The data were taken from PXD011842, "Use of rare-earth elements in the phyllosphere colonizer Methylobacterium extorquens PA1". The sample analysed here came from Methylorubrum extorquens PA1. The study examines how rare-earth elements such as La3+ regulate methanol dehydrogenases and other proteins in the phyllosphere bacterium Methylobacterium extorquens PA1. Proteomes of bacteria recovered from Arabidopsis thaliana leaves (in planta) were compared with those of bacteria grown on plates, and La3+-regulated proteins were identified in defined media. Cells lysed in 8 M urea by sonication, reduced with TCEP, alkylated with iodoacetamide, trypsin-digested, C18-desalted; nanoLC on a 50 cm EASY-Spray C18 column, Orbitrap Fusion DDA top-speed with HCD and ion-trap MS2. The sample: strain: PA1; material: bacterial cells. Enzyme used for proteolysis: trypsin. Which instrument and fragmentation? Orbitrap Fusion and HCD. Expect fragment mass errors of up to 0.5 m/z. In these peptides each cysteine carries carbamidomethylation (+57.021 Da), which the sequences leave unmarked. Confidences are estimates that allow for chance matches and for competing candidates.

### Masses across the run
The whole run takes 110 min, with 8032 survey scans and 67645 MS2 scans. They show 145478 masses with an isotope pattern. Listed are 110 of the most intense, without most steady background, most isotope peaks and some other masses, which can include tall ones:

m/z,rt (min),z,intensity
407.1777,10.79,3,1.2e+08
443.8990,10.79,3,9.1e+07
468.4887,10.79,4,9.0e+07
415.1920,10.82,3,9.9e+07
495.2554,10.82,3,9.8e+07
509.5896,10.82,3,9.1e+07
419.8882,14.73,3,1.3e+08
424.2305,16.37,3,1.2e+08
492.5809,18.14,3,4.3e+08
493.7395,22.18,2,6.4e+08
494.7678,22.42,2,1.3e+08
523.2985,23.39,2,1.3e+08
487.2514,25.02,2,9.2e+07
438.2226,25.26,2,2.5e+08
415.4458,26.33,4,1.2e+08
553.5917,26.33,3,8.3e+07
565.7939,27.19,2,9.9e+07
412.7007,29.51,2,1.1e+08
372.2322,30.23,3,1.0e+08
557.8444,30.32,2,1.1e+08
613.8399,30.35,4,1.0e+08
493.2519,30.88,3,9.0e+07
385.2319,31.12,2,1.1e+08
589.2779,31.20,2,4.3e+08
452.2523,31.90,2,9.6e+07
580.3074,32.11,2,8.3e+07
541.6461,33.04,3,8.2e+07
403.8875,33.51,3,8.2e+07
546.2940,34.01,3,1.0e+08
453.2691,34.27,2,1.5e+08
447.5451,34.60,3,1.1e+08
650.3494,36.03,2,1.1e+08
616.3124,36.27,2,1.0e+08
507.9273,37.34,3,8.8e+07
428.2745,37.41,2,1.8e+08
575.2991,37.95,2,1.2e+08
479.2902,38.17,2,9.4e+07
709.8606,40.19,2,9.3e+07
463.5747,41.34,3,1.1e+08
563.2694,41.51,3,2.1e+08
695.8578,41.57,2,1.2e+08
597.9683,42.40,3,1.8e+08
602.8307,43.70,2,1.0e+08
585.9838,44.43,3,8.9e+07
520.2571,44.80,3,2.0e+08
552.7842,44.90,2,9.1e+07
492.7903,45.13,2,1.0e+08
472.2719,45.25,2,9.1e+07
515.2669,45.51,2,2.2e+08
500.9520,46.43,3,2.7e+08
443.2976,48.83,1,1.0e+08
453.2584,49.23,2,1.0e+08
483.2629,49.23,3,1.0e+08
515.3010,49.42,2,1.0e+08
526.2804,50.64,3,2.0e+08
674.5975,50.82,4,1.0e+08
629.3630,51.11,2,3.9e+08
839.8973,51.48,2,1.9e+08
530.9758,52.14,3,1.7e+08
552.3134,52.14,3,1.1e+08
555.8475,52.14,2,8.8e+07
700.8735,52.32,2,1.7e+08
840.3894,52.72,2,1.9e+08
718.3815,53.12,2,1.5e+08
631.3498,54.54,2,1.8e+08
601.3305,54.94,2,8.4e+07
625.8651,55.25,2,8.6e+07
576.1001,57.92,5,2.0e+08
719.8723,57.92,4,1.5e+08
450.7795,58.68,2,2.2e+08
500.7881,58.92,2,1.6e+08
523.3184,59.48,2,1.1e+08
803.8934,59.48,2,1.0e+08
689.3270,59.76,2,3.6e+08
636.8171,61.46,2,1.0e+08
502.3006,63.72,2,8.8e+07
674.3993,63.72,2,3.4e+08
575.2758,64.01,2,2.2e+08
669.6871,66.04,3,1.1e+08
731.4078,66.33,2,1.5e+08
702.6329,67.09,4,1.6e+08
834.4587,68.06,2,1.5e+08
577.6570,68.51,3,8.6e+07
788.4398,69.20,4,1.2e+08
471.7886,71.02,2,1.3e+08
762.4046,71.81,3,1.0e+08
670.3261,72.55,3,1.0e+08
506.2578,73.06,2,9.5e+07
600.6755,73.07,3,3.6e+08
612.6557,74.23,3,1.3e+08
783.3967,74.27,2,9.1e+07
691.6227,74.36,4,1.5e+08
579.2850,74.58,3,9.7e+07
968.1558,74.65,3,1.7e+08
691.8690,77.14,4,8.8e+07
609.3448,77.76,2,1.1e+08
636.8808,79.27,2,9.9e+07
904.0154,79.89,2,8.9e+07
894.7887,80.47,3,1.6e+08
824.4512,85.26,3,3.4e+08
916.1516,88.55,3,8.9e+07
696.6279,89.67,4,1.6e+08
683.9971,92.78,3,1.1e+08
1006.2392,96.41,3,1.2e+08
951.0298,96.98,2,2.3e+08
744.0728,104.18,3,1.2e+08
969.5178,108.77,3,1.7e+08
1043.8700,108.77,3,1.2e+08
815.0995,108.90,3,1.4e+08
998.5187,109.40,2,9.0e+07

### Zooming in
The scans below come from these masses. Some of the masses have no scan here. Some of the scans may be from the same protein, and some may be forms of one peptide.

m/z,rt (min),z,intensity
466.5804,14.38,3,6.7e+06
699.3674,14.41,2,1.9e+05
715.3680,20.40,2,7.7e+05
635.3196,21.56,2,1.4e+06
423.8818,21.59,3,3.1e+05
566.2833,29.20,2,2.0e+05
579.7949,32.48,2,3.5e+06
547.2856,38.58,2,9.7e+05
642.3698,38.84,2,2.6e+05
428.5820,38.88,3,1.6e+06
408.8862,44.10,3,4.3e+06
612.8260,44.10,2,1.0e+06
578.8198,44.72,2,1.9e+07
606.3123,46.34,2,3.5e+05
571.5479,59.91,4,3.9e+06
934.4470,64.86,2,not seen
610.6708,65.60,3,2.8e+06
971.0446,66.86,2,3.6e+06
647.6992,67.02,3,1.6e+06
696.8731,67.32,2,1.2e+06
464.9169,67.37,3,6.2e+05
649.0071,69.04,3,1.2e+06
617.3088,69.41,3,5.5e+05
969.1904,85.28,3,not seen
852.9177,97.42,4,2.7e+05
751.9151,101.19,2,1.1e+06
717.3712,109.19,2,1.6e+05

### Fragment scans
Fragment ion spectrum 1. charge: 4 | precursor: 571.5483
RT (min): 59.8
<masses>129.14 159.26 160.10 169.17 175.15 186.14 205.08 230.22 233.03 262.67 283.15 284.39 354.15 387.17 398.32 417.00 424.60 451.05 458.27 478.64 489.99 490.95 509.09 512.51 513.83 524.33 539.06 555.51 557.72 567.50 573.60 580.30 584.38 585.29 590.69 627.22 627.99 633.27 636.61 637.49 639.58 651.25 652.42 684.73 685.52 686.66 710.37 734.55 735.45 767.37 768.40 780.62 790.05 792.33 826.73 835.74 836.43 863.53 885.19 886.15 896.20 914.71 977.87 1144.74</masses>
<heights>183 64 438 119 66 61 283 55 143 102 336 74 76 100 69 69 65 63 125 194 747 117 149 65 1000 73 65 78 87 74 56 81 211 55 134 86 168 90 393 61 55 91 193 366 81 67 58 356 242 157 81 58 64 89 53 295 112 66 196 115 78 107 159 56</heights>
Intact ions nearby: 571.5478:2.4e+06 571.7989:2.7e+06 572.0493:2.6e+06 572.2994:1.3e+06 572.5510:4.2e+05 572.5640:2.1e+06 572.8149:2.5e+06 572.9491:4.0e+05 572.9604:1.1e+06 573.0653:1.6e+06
ID: MTPGQVSDPVKTQFGWHVLR
Certainty: near certain
Close rivals: none
From: Parvulin-like PPIase (BK022_07990, A0A1S1P6Y4, Methylorubrum extorquens)
Interpreted peaks:
489.99: y12^3
636.61: y10^2
684.73: y18^3
734.55: y12^2
835.74: y14^2
205.08: a2
885.19: y15^2
977.87: y17^2
767.37: y6
233.03: b2
590.69: y15^3
914.71: y7
262.67: y4^2
387.17: y3 or b4
633.27: y16^3 or b17^3
792.33: y13^2
768.40: y6 13C
524.33: y4
175.15: y1
159.26: W immonium
710.37: y5

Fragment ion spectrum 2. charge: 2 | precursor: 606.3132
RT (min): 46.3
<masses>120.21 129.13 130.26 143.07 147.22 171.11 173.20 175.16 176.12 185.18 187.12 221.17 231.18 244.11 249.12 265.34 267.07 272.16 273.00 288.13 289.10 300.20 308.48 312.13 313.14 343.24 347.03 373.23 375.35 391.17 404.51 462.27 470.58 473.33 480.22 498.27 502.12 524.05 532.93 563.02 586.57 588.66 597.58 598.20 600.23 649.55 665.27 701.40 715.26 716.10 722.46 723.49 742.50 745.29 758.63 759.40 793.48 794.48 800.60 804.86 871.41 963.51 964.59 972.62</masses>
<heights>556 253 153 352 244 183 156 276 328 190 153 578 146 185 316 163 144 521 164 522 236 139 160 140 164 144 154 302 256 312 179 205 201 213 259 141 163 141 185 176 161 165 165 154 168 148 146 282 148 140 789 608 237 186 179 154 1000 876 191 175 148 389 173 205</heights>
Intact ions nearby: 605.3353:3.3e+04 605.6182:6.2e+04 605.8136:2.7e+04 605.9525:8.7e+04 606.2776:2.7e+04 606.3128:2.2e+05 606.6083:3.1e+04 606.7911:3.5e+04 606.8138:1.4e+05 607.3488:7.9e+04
ID: FTGIAGGQASFR
Certainty: near certain
Close rivals: none
From: Pentapeptide repeat-containing protein (KEC54_23630, A0AAX3WF92, Methylorubrum extorquens)
Interpreted peaks:
793.48: y8
722.46: y7
221.17: a2
288.13: b3-H2O
963.51: y10
249.12: b2
175.16: y1
480.22: y4
462.27: a5 or y4-H2O
532.93: y11^2
964.59: y10 13C
597.58: p-H2O^2
665.27: y6
231.18: b2-H2O

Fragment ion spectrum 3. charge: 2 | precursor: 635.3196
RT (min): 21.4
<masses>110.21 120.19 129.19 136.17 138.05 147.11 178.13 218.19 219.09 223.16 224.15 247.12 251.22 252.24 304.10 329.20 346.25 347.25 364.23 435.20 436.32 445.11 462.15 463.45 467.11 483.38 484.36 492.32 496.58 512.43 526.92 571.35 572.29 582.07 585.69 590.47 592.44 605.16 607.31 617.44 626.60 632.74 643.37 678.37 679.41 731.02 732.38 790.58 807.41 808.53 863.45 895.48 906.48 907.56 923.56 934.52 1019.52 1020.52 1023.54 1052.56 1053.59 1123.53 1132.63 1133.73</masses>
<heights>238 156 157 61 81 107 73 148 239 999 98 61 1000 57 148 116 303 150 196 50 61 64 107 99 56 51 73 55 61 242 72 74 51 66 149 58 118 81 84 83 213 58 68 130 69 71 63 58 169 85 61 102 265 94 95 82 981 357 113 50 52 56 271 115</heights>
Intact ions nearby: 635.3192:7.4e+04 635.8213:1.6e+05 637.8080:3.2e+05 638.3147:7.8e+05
ID: HILVESEDEAK
Certainty: near certain
Close rivals: none
From: Parvulin-like PPIase (BK022_07990, A0A1S1P6Y4, Methylorubrum extorquens)
Interpreted peaks:
251.22: b2
223.16: a2
1019.52: y9
1020.52: y9 13C
346.25: b3-H2O
1132.63: y10
906.48: y8
626.60: p-H2O^2
364.23: b3
807.41: y7
129.19: y1-H2O
347.25: y3
218.19: y2
678.37: y6
592.44: b5
329.20: y3-H2O
1133.73: y10 13C
147.11: y1
462.15: y4
895.48: a8
463.45: b4
923.56: b8
907.56: y8 13C
679.41: b6
790.58: b7-H2O
1123.53: b10
1052.56: b9

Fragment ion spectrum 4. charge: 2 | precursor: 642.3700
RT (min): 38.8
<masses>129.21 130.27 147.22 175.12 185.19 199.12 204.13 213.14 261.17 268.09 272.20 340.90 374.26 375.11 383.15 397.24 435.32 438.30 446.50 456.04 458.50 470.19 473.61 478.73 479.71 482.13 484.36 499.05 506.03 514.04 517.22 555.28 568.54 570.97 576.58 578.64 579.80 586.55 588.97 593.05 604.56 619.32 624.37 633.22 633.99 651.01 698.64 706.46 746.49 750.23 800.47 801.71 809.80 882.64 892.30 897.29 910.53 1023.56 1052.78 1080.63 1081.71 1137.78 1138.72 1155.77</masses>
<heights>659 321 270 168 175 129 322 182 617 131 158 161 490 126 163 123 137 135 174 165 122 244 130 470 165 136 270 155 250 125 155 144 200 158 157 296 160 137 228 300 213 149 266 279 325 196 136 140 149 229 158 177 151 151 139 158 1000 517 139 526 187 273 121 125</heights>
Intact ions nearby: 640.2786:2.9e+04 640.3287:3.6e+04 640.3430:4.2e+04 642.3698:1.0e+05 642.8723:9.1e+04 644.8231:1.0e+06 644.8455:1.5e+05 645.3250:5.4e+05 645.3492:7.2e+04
ID: VLDRPLSEIGGK
Certainty: near certain
Close rivals: none
From: Porphobilinogen deaminase (hemC, A0AAX3WET6, Methylorubrum extorquens)
Interpreted peaks:
910.53: b8
129.21: y1-H2O
261.17: y3
1080.63: b10
1023.56: b9
374.26: y4
478.73: y9^2
204.13: y2
593.05: y11^2
1137.78: b11
147.22: y1
484.36: b4
1081.71: b10 13C
213.14: b2
185.19: a2
800.47: y8
375.11: y4 13C
1138.72: b11 13C

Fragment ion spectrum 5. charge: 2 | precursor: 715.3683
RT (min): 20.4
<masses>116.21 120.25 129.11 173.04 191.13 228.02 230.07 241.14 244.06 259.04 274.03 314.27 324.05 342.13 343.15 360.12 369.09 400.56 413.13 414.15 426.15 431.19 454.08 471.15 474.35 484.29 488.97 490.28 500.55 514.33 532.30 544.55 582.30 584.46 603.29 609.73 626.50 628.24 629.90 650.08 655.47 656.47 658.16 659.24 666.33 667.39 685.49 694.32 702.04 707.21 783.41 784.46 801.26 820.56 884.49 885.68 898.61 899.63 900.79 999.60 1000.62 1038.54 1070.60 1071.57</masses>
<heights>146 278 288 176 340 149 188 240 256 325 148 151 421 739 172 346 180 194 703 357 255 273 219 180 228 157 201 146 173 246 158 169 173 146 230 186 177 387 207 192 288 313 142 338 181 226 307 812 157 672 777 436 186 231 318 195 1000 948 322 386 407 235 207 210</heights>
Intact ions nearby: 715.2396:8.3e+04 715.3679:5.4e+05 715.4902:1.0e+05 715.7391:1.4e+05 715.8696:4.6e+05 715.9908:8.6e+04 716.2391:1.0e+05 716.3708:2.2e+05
ID: (+43.01)-AGSTATPAAGETKKP
Certainty: very likely
Close rivals: none
From: Parvulin-like PPIase (BK022_07990, A0A1S1P6Y4, Methylorubrum extorquens)
Interpreted peaks:
898.61: y9
342.13: b4-H2O
413.13: b5-H2O
707.21: p-NH3^2
999.60: y10
360.12: b4
659.24: y6
259.04: b3
431.19: b5
244.06: y2
514.33: b6-H2O
241.14: b3-H2O
629.90: y13^2
1070.60: y11
801.26: y8
500.55: y10^2
532.30: b6
116.21: y1

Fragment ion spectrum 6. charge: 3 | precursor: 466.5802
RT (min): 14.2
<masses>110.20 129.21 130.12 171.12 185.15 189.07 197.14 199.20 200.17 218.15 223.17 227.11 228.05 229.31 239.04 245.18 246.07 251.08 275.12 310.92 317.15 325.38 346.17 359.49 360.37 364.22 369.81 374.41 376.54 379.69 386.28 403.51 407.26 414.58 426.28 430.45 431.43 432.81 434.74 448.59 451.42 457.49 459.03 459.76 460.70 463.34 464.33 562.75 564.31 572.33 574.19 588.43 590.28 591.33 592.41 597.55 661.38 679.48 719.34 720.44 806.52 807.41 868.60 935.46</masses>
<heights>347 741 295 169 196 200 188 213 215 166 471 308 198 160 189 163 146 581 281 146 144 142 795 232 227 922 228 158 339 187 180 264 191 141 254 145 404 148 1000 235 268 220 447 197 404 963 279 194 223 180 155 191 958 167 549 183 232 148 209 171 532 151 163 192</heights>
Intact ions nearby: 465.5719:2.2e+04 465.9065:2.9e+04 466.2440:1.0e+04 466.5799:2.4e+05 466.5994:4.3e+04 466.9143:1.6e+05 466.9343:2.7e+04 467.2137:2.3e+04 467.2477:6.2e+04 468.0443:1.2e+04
Relative to scan 3, the neutral mass is about 128.09 Da heavier. The peaks in common include that scan's b2, b3, b4, b5 and b6. Moved by the same mass: scan 3's y1 to 275.12 (y2 here), y2 to 346.17 (y3 here), y4 to 590.28 (y5 here), y6 to 806.52 (y7 here), y7 to 935.46 (y8 here).
ID: HILVESEDEAKK
Certainty: near certain
Close rivals: none
From: Parvulin-like PPIase (BK022_07990, A0A1S1P6Y4, Methylorubrum extorquens)
Interpreted peaks:
463.34: b4
590.28: y5
364.22: b3
346.17: y3
251.08: b2
592.41: b5
806.52: y7
223.17: a2
460.70: p-H2O^3
110.20: H immonium
275.12: y2
464.33: b4 13C
719.34: y6
935.46: y8
572.33: y5-H2O
591.33: y5 13C
574.19: y10^2 or b5-H2O
807.41: y7 13C
679.48: b6

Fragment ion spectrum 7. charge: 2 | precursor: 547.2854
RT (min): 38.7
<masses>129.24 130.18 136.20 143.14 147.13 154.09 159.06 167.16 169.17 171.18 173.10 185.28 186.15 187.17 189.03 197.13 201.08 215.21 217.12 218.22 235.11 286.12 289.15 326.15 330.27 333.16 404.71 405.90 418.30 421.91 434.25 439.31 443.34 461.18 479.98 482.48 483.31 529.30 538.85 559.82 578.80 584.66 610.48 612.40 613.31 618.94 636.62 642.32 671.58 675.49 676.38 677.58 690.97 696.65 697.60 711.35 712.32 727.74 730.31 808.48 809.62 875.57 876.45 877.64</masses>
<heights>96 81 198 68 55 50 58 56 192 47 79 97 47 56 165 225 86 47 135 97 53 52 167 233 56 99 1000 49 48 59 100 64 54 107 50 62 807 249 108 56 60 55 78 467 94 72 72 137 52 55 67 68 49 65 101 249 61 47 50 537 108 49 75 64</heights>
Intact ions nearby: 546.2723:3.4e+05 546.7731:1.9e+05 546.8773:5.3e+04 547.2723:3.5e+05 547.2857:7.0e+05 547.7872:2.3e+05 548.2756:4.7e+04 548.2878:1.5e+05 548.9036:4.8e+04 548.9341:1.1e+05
ID: GDLPVEPGGPR
Certainty: near certain
Close rivals: none
From: Transglutaminase family protein (KEC54_18775, A0AAX3WAT2, Methylorubrum extorquens)
Interpreted peaks:
404.71: y8^2
483.31: y5
808.48: y8
612.40: y6
711.35: y7
809.62: y8 13C
461.18: y9^2
613.31: y6 13C
173.10: b2
482.48: b5
712.32: y7 13C
286.12: b3

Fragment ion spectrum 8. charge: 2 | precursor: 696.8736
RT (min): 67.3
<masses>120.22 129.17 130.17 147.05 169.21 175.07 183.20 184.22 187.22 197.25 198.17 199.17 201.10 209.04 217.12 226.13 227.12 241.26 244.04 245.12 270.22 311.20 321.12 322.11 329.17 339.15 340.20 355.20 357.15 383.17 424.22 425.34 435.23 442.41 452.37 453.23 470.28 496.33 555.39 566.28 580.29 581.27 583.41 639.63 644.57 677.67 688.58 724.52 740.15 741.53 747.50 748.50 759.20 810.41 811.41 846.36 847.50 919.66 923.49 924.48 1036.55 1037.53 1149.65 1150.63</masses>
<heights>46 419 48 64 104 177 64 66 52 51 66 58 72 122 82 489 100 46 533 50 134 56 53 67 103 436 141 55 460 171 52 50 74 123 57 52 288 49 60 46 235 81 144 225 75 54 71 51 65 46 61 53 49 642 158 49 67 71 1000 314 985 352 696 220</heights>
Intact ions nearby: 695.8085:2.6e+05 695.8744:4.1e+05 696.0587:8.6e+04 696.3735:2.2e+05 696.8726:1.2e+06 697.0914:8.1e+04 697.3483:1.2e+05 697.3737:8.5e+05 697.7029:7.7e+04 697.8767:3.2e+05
ID: DKLLLDDYLER
Certainty: near certain
Close rivals: none
From: Parvulin-like PPIase (BK022_07990, A0A1S1P6Y4, Methylorubrum extorquens)
Interpreted peaks:
923.49: y7
1036.55: y8
1149.65: y9
810.41: y6
244.04: b2
226.13: b2-H2O
357.15: b3
339.15: b3-H2O or y5-H2O^2
1037.53: y8 13C
924.48: y7 13C
470.28: b4
580.29: y4
639.63: y10^2
1150.63: y9 13C
175.07: y1
811.41: y6 13C
583.41: b5
442.41: a4
329.17: a3
581.27: y4 13C
555.39: a5
452.37: b4-H2O

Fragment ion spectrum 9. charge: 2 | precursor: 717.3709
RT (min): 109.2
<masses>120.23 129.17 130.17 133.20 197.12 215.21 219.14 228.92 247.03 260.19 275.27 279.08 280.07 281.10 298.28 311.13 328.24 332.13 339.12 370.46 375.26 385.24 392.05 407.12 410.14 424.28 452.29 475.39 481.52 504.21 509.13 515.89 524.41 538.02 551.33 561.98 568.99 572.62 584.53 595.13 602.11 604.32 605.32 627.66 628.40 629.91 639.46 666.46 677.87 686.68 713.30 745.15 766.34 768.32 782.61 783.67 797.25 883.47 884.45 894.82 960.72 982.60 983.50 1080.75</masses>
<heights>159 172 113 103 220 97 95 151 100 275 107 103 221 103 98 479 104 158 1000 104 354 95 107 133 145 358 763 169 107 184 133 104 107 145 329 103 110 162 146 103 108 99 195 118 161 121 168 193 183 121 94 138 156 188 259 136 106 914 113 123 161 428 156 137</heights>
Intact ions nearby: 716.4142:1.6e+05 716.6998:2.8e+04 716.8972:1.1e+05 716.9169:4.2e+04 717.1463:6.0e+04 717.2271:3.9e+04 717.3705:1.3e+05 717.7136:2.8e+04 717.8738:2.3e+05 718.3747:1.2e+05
ID: (-17.03)-QNLLVDYMVDLK
Certainty: near certain
Close rivals: none
From: Parvulin-like PPIase (BK022_07990, A0A1S1P6Y4, Methylorubrum extorquens)
Interpreted peaks:
339.12: b3
883.47: y7
452.29: b4
311.13: a3
982.60: y8
424.28: a4
375.26: y3
551.33: b5
260.19: y2
605.32: y5
666.46: b6
768.32: y6
129.17: y1-H2O
983.50: y8 13C
884.45: y7 13C

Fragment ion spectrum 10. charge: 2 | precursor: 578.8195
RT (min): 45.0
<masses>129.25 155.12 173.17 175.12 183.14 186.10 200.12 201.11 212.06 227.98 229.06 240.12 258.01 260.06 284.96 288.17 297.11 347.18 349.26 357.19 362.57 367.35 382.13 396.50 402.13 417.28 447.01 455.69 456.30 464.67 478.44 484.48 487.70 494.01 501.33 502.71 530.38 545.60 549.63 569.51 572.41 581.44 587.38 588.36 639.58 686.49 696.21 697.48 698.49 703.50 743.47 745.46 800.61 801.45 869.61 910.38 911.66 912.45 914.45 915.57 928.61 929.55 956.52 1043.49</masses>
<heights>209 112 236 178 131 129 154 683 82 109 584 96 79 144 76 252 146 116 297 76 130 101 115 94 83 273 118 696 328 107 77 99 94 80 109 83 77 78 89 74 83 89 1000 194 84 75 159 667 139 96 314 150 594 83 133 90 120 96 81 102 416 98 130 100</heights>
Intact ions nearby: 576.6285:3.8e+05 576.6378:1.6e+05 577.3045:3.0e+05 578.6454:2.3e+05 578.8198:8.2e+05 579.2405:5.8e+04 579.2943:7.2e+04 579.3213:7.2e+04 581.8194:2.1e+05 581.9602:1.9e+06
ID: VEQGGVGLELR
Certainty: near certain
Close rivals: none
From: Transglutaminase family protein (KEC54_18775, A0AAX3WAT2, Methylorubrum extorquens)
Interpreted peaks:
587.38: y5
201.11: a2
800.61: y8
229.06: b2
928.61: y9
743.47: y7
417.28: y3
288.17: y2
588.36: y5 13C
175.12: y1
869.61: b9
929.55: y9 13C
801.45: y8 13C
530.38: y4
357.19: b3
686.49: y6
569.51: y5-H2O

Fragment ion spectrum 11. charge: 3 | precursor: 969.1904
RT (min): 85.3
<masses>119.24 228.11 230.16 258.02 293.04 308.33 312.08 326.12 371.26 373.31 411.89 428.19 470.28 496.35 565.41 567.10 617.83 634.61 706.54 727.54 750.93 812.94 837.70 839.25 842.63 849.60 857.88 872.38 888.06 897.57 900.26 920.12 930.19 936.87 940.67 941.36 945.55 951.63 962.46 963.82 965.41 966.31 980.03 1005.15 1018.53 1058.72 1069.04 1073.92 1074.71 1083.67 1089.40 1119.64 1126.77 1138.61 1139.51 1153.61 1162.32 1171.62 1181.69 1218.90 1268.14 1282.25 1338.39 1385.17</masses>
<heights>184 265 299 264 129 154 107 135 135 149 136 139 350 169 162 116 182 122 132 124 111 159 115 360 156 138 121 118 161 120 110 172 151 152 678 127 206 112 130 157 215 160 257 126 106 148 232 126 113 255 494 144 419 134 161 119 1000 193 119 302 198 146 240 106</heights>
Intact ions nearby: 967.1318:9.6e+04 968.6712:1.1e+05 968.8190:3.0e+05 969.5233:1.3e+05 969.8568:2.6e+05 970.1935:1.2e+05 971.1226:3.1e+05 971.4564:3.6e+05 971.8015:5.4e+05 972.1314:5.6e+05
ID: LSGLVLADGAEPGGAAAAGHAGVAYGITGLLR
Certainty: very likely
Close rivals: none
From: Phytoene/squalene synthase family protein (BK022_05410, A0A1S1P769, Methylorubrum extorquens)
Interpreted peaks:
1162.32: y26^2
940.67: y21^2
1089.40: b25^2
1126.77: y25^2
470.28: b5
1218.90: y27^2
230.16: a3
258.02: b3
1069.04: y24^2
945.55: y9-H2O
1268.14: y28^2
565.41: b6-H2O
812.94: y27^3
1119.64: y11
849.60: b20-H2O^2
371.26: b4
1005.15: y22^2
897.57: b10

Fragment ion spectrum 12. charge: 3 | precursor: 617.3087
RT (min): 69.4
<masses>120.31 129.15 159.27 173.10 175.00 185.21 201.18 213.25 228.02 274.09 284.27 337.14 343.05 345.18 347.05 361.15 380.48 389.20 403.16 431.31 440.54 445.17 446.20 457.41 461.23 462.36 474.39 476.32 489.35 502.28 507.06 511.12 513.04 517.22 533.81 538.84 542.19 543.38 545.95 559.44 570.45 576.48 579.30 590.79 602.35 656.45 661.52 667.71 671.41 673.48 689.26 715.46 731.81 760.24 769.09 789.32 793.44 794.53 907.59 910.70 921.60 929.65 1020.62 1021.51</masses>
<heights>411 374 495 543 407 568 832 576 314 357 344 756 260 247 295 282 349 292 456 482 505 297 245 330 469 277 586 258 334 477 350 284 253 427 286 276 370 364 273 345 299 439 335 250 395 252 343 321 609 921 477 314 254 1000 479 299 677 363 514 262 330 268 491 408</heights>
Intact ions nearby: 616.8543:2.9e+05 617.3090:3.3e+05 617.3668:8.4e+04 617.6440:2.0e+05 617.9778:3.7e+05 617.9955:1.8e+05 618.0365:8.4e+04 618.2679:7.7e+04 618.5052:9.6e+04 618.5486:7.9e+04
ID: AEICIDKLFSPDGATGR
Certainty: near certain
Close rivals: none
From: Transglutaminase family protein (KEC54_18775, A0AAX3WAT2, Methylorubrum extorquens)
Interpreted peaks:
673.48: y7
201.18: b2
474.39: b4
173.10: a2
907.59: y9
1020.62: y10
769.09: y14^2
689.26: y13^2
461.23: y5
576.48: y6
120.31: F immonium
175.00: y1
511.12: y10^2
545.95: b9^2
513.04: y14^3
656.45: y7-NH3

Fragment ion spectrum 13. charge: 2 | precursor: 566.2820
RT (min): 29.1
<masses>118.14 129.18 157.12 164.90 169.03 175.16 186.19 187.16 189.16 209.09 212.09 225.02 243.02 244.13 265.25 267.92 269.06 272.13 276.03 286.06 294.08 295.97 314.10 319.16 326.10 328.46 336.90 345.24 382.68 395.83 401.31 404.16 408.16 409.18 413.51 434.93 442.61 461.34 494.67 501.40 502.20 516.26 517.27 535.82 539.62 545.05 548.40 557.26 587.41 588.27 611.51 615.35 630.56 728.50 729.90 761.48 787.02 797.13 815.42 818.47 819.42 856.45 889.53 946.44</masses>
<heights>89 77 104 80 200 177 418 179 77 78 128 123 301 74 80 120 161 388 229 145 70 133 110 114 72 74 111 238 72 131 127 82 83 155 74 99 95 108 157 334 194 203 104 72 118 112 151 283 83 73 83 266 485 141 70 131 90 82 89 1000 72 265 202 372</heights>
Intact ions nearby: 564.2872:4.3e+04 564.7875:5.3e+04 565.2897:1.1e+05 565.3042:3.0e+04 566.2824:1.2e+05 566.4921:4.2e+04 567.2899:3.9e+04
ID: ANGAGMEGVAVR
Certainty: near certain
Close rivals: none
From: Transglutaminase family protein (KEC54_18775, A0AAX3WAT2, Methylorubrum extorquens)
Interpreted peaks:
818.47: y8
630.56: y6
186.19: b2
946.44: y10
501.40: y5
243.02: b3
557.26: p-H2O^2
345.24: y3
889.53: y9
169.03: b2-NH3
175.16: y1
761.48: y7
314.10: b4
157.12: y1-H2O
819.42: y8 13C

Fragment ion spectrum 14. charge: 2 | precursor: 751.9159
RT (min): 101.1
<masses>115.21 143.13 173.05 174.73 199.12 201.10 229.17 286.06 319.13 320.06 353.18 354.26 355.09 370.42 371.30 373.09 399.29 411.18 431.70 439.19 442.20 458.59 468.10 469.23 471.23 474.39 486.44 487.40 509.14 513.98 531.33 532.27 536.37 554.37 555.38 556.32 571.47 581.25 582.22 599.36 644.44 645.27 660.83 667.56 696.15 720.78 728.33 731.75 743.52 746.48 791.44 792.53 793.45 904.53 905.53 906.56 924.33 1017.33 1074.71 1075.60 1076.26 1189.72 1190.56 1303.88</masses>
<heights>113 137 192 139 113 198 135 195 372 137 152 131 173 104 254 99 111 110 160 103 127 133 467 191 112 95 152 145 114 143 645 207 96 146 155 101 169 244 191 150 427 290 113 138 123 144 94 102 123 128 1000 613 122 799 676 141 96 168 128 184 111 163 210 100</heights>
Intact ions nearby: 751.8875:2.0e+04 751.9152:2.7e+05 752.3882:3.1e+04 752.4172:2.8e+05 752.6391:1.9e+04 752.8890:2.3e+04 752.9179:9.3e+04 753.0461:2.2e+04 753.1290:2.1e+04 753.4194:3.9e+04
ID: ISLDGLLFLPDGSR
Certainty: near certain
Close rivals: none
From: Porphobilinogen deaminase (hemC, A0AAX3WET6, Methylorubrum extorquens)
Interpreted peaks:
791.44: y7
904.53: y8
531.33: y5
792.53: y7 13C
468.10: b5-H2O
644.44: y6
319.13: y3
581.25: b6-H2O
532.27: y5 13C
201.10: b2
286.06: a3
173.05: a2
469.23: b5-H2O 13C
571.47: a6
1189.72: y11
486.44: b5
599.36: b6
1074.71: y10
411.18: b4-H2O

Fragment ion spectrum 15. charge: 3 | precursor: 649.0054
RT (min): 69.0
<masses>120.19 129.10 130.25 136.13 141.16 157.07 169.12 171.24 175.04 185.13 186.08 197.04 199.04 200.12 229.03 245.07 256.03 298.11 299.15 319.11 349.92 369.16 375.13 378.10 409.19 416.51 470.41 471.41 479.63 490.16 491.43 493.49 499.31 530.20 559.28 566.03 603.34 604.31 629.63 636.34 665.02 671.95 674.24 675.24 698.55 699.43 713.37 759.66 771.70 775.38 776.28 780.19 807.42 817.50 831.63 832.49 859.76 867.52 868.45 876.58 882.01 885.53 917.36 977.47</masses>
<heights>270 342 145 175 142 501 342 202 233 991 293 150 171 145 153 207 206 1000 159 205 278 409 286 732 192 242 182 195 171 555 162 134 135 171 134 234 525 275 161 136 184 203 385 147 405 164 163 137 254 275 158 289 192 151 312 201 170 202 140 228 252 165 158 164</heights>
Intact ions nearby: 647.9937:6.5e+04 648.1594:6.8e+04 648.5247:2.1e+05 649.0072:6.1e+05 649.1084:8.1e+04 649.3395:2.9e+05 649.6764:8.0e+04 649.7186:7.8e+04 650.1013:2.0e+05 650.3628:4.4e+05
ID: ALLAPVACATTTTALDAER
Certainty: near certain
Close rivals: none
From: Porphobilinogen deaminase (hemC, A0AAX3WET6, Methylorubrum extorquens)
Interpreted peaks:
298.11: b3
185.13: b2
490.16: y4
603.34: y5
157.07: a2 or y1-H2O
369.16: b4
674.24: y6
375.13: y3
604.31: y5 13C
775.38: y7
175.04: y1
671.95: b14^2
867.52: b9
977.47: y9
776.28: y7 13C
675.24: y6 13C
868.45: b9 13C
636.34: b7

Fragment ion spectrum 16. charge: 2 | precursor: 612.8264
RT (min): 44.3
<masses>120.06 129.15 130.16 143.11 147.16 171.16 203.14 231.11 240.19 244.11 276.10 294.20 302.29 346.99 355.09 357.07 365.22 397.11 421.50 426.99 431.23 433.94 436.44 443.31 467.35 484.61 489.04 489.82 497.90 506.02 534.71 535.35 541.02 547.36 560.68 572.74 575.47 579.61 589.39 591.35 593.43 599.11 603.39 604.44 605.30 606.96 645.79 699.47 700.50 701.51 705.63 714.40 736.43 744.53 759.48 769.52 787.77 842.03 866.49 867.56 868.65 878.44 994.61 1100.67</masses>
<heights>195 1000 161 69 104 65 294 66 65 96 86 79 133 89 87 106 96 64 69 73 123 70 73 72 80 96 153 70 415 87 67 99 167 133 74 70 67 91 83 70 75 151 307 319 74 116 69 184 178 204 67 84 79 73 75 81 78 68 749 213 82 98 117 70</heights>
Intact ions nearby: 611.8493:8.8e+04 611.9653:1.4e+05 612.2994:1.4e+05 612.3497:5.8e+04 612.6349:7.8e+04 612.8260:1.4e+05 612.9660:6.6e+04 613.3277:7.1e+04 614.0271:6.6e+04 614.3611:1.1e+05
ID: MVKPFADAAFK
Certainty: near certain
Close rivals: none
From: Parvulin-like PPIase (BK022_07990, A0A1S1P6Y4, Methylorubrum extorquens)
Interpreted peaks:
129.15: y1-H2O
866.49: y8
497.90: y9^2
603.39: b5
203.14: a2
867.56: y8 13C
120.06: F immonium
489.04: y9-H2O^2
547.36: y10^2
302.29: b5^2
994.61: y9
147.16: y1
365.22: y3
276.10: y5^2 or y2-H2O
769.52: y7
294.20: y2
436.44: y4
433.94: y8^2
575.47: a5
231.11: b2

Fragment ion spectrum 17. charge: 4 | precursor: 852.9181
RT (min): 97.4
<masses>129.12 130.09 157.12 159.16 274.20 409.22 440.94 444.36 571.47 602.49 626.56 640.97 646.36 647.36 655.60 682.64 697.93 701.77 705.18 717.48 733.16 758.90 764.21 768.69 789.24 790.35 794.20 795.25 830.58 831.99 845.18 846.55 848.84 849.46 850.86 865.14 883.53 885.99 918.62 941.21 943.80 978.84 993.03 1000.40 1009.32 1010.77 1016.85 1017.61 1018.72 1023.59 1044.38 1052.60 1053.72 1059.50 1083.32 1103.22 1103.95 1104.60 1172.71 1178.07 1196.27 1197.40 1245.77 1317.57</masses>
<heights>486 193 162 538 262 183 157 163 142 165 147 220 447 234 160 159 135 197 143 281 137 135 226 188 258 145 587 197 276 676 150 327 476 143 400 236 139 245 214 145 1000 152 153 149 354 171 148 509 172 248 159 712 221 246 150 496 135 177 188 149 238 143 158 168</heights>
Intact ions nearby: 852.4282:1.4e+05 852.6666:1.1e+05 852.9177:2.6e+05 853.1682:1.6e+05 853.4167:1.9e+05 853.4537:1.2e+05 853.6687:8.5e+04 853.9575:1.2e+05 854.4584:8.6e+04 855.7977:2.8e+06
ID: ITKPFSDEVWTSMDALGERIDADLAEQDVR as its M+1 isotope
Certainty: near certain
Close rivals: none
From: Transglutaminase family protein (KEC54_18775, A0AAX3WAT2, Methylorubrum extorquens)
Interpreted peaks:
943.80: y17^2
1052.60: y19^2
794.20: y14^2
159.16: W immonium
1017.61: b9
1103.22: y20^2
646.36: y5
850.86: y15^2
1009.32: y18^2
717.48: y6
830.58: y7
274.20: y2
885.99: y16^2
1196.27: y21^2
647.36: y5 13C
918.62: b8
1018.72: b9 13C
602.49: b10^2
157.12: y1-H2O
1245.77: y22^2

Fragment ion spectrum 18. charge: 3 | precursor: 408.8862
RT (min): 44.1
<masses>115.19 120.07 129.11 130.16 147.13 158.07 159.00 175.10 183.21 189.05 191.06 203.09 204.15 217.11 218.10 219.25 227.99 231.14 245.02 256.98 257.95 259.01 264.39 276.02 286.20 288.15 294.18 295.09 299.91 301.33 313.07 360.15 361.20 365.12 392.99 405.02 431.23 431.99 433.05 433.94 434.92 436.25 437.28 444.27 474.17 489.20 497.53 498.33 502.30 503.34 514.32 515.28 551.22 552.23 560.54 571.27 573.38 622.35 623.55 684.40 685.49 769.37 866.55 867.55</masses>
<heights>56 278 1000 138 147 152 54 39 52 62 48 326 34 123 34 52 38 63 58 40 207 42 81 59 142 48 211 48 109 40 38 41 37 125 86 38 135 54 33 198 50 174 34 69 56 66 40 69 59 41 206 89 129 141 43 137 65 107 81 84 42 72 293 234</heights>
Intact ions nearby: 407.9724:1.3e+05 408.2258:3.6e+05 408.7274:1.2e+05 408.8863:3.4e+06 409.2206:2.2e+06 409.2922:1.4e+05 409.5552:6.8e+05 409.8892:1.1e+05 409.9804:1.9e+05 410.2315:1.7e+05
The same neutral mass as scan 16, at another charge and at about the same time. The peaks in common include that scan's b2, y1, y2, y4, y7, y8 and y8^2.
ID: MVKPFADAAFK
Certainty: near certain
Close rivals: none
From: Parvulin-like PPIase (BK022_07990, A0A1S1P6Y4, Methylorubrum extorquens)
Interpreted peaks:
129.11: y1-H2O
203.09: a2
866.55: y8
120.07: F immonium
294.18: y2
433.94: y8^2
436.25: y4
147.13: y1
551.22: y5
622.35: y6
769.37: y7
231.14: b2
437.28: y4 13C

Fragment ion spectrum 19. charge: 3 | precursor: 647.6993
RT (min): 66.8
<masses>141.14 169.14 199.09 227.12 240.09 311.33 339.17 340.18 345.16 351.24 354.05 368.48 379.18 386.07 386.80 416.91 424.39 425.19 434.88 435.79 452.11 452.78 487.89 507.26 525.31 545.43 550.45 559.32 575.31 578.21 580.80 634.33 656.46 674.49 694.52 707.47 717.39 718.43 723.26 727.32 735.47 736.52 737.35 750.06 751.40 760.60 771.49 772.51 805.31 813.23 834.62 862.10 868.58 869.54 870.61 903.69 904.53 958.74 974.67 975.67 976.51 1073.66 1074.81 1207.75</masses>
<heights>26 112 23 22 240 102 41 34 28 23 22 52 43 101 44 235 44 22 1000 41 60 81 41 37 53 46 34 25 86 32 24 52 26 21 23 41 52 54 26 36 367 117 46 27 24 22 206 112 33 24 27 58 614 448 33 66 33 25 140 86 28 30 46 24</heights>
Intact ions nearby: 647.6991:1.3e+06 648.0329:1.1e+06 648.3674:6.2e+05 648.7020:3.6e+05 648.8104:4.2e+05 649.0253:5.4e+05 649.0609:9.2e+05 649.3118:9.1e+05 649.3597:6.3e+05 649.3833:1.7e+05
ID: TPSAPAPIPAAVPPETVVAR
Certainty: near certain
Close rivals: none
From: Parvulin-like PPIase (BK022_07990, A0A1S1P6Y4, Methylorubrum extorquens)
Interpreted peaks:
434.88: y8^2
868.58: y8
735.47: b8
416.91: b9^2
771.49: y7
974.67: b11
736.52: b8 13C
772.51: y7 13C
975.67: b11 13C
903.69: b10
525.31: b6
545.43: y5
487.89: b11^2
707.47: a8
904.53: b10 13C
1073.66: b12
656.46: y6-H2O
199.09: b2
674.49: y6

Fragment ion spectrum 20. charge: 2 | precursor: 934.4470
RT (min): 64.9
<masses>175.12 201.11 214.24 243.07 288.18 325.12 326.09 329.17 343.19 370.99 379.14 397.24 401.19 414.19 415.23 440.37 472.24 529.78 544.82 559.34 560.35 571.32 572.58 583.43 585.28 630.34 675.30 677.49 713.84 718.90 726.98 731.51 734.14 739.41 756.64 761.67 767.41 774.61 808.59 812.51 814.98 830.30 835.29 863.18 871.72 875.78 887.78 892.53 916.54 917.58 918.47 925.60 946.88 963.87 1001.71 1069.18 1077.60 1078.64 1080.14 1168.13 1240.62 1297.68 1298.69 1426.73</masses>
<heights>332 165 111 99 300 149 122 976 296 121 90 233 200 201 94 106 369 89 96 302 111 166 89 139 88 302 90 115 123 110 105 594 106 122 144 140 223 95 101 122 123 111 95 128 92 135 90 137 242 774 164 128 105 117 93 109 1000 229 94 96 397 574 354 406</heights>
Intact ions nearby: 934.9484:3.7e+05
ID: VNDLEGYCGETASALIR
Certainty: near certain
Close rivals: none
From: Phytoene/squalene synthase family protein (BK022_05410, A0A1S1P769, Methylorubrum extorquens)
Interpreted peaks:
1077.60: y10
329.17: b3
917.58: y9
731.51: y7
1297.68: y12
1426.73: y13
1240.62: y11
472.24: y4
1298.69: y12 13C
175.12: y1
559.34: y5
630.34: y6
288.18: y2
1078.64: y10 13C
414.19: a4
401.19: y3
571.32: b5
918.47: y9 13C
925.60: p-H2O^2
713.84: y13^2
560.35: y5 13C
214.24: b2

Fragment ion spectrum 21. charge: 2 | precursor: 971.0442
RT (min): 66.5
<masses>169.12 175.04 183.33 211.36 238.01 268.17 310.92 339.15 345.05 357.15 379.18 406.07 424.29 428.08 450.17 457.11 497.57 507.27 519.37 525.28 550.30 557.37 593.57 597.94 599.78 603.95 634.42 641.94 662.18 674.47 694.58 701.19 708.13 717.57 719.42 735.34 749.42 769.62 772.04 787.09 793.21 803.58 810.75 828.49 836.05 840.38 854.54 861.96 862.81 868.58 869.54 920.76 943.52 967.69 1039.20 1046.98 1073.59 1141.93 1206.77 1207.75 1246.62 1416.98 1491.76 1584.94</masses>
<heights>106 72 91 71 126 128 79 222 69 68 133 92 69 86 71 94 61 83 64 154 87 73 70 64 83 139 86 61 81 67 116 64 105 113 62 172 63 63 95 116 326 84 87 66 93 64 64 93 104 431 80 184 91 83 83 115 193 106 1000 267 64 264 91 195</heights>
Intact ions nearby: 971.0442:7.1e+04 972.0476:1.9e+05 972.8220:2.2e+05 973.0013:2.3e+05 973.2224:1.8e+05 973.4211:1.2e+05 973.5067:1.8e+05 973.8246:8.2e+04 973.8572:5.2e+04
Same neutral mass as scan 19, at another charge and at about the same time. Shared peaks include that scan's b6, b8, b12, y6 and y8.
ID: TPSAPAPIPAAVPPETVVAR
Certainty: near certain
Close rivals: none
From: Parvulin-like PPIase (BK022_07990, A0A1S1P6Y4, Methylorubrum extorquens)
Interpreted peaks:
1206.77: y12
868.58: y8
793.21: y16^2
1207.75: y12 13C
1416.98: y14
339.15: b4-H2O
1584.94: y16
1073.59: b12
920.76: y19^2
735.34: b8
525.28: b6
603.95: y12^2
268.17: b3-H2O
717.57: b8-H2O
967.69: y9
507.27: b6-H2O
869.54: y8 13C
175.04: y1
345.05: y3
357.15: b4
674.47: y6
828.49: y17^2

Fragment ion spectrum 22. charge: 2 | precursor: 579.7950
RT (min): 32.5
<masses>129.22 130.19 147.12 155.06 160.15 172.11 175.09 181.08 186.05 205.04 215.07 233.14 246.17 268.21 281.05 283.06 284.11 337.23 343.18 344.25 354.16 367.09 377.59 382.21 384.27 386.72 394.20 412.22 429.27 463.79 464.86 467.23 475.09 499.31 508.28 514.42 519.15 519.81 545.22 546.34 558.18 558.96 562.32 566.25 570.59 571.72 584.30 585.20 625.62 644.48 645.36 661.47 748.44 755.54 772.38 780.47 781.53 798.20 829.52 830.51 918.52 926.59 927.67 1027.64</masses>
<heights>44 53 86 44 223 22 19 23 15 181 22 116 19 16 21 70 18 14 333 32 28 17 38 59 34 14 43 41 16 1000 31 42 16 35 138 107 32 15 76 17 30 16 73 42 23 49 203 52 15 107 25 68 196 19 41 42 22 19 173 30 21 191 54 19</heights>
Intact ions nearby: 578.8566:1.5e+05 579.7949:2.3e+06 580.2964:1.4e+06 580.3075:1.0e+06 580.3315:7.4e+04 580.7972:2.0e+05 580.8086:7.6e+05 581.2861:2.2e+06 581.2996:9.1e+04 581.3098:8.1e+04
ID: MTPGQVSDPVK
Certainty: near certain
Close rivals: none
From: Parvulin-like PPIase (BK022_07990, A0A1S1P6Y4, Methylorubrum extorquens)
Interpreted peaks:
463.79: y9^2
343.18: y3
926.59: y9
205.04: a2
829.52: y8
233.14: b2
514.42: y10^2
644.48: y6
147.12: y1
545.22: y5
927.67: y9 13C
130.19: y1-NH3
129.22: y1-H2O
772.38: y7
830.51: y8 13C
645.36: y6 13C
215.07: b2-H2O
246.17: y2
546.34: y5 13C

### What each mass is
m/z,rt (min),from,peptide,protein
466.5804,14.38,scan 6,HILVESEDEAKK,Parvulin-like PPIase (A0A1S1P6Y4)
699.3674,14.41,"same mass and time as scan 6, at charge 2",HILVESEDEAKK,Parvulin-like PPIase (A0A1S1P6Y4)
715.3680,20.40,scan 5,(+43.01)-AGSTATPAAGETKKP,Parvulin-like PPIase (A0A1S1P6Y4)
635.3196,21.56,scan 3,HILVESEDEAK,Parvulin-like PPIase (A0A1S1P6Y4)
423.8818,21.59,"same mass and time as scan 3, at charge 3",HILVESEDEAK,Parvulin-like PPIase (A0A1S1P6Y4)
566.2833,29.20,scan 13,ANGAGMEGVAVR,Transglutaminase family protein (A0AAX3WAT2)
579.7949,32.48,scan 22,MTPGQVSDPVK,Parvulin-like PPIase (A0A1S1P6Y4)
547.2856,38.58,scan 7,GDLPVEPGGPR,Transglutaminase family protein (A0AAX3WAT2)
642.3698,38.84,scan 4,VLDRPLSEIGGK,hemC
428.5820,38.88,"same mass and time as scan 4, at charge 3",VLDRPLSEIGGK,hemC
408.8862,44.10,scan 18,MVKPFADAAFK,Parvulin-like PPIase (A0A1S1P6Y4)
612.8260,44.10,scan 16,MVKPFADAAFK,Parvulin-like PPIase (A0A1S1P6Y4)
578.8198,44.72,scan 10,VEQGGVGLELR,Transglutaminase family protein (A0AAX3WAT2)
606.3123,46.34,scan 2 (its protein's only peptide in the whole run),FTGIAGGQASFR,Pentapeptide repeat-containing protein (A0AAX3WF92) (rests on one peptide)
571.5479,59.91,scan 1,MTPGQVSDPVKTQFGWHVLR,Parvulin-like PPIase (A0A1S1P6Y4)
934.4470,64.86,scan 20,VNDLEGYCGETASALIR,Phytoene/squalene synthase family protein (A0A1S1P769)
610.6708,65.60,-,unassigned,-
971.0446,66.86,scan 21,TPSAPAPIPAAVPPETVVAR,Parvulin-like PPIase (A0A1S1P6Y4)
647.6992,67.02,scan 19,TPSAPAPIPAAVPPETVVAR,Parvulin-like PPIase (A0A1S1P6Y4)
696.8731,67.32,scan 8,DKLLLDDYLER,Parvulin-like PPIase (A0A1S1P6Y4)
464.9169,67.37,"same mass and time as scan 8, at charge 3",DKLLLDDYLER,Parvulin-like PPIase (A0A1S1P6Y4)
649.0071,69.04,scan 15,ALLAPVACATTTTALDAER,hemC
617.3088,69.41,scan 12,AEICIDKLFSPDGATGR,Transglutaminase family protein (A0AAX3WAT2)
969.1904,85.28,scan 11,LSGLVLADGAEPGGAAAAGHAGVAYGITGLLR,Phytoene/squalene synthase family protein (A0A1S1P769)
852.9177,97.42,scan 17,ITKPFSDEVWTSMDALGERIDADLAEQDVR as its M+1 isotope,Transglutaminase family protein (A0AAX3WAT2)
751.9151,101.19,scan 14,ISLDGLLFLPDGSR,hemC
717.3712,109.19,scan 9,(-17.03)-QNLLVDYMVDLK,Parvulin-like PPIase (A0A1S1P6Y4)

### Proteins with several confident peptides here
- Scans 1, 3, 5, 6, 8, 9, 16, 18, 19, 21 and 22: 9 peptides of Parvulin-like PPIase (BK022_07990, A0A1S1P6Y4, Methylorubrum extorquens). These scans cover residues 33-52, 83-94, 120-130, 162-173, 212-242 and 286-300 of its 300 residues.
- Scans 4, 14 and 15: 3 peptides of Porphobilinogen deaminase (hemC, A0AAX3WET6, Methylorubrum extorquens). These scans cover residues 49-60, 216-234 and 259-272 of its 309 residues.
- Scans 7, 10, 12, 13 and 17: 5 peptides of Transglutaminase family protein (KEC54_18775, A0AAX3WAT2, Methylorubrum extorquens). These scans cover residues 319-348, 582-592, 603-614, 830-846 and 941-951 of its 1116 residues.
- Scans 11 and 20: 2 peptides of Phytoene/squalene synthase family protein (BK022_05410, A0A1S1P769, Methylorubrum extorquens). These scans cover residues 136-184 of its 298 residues.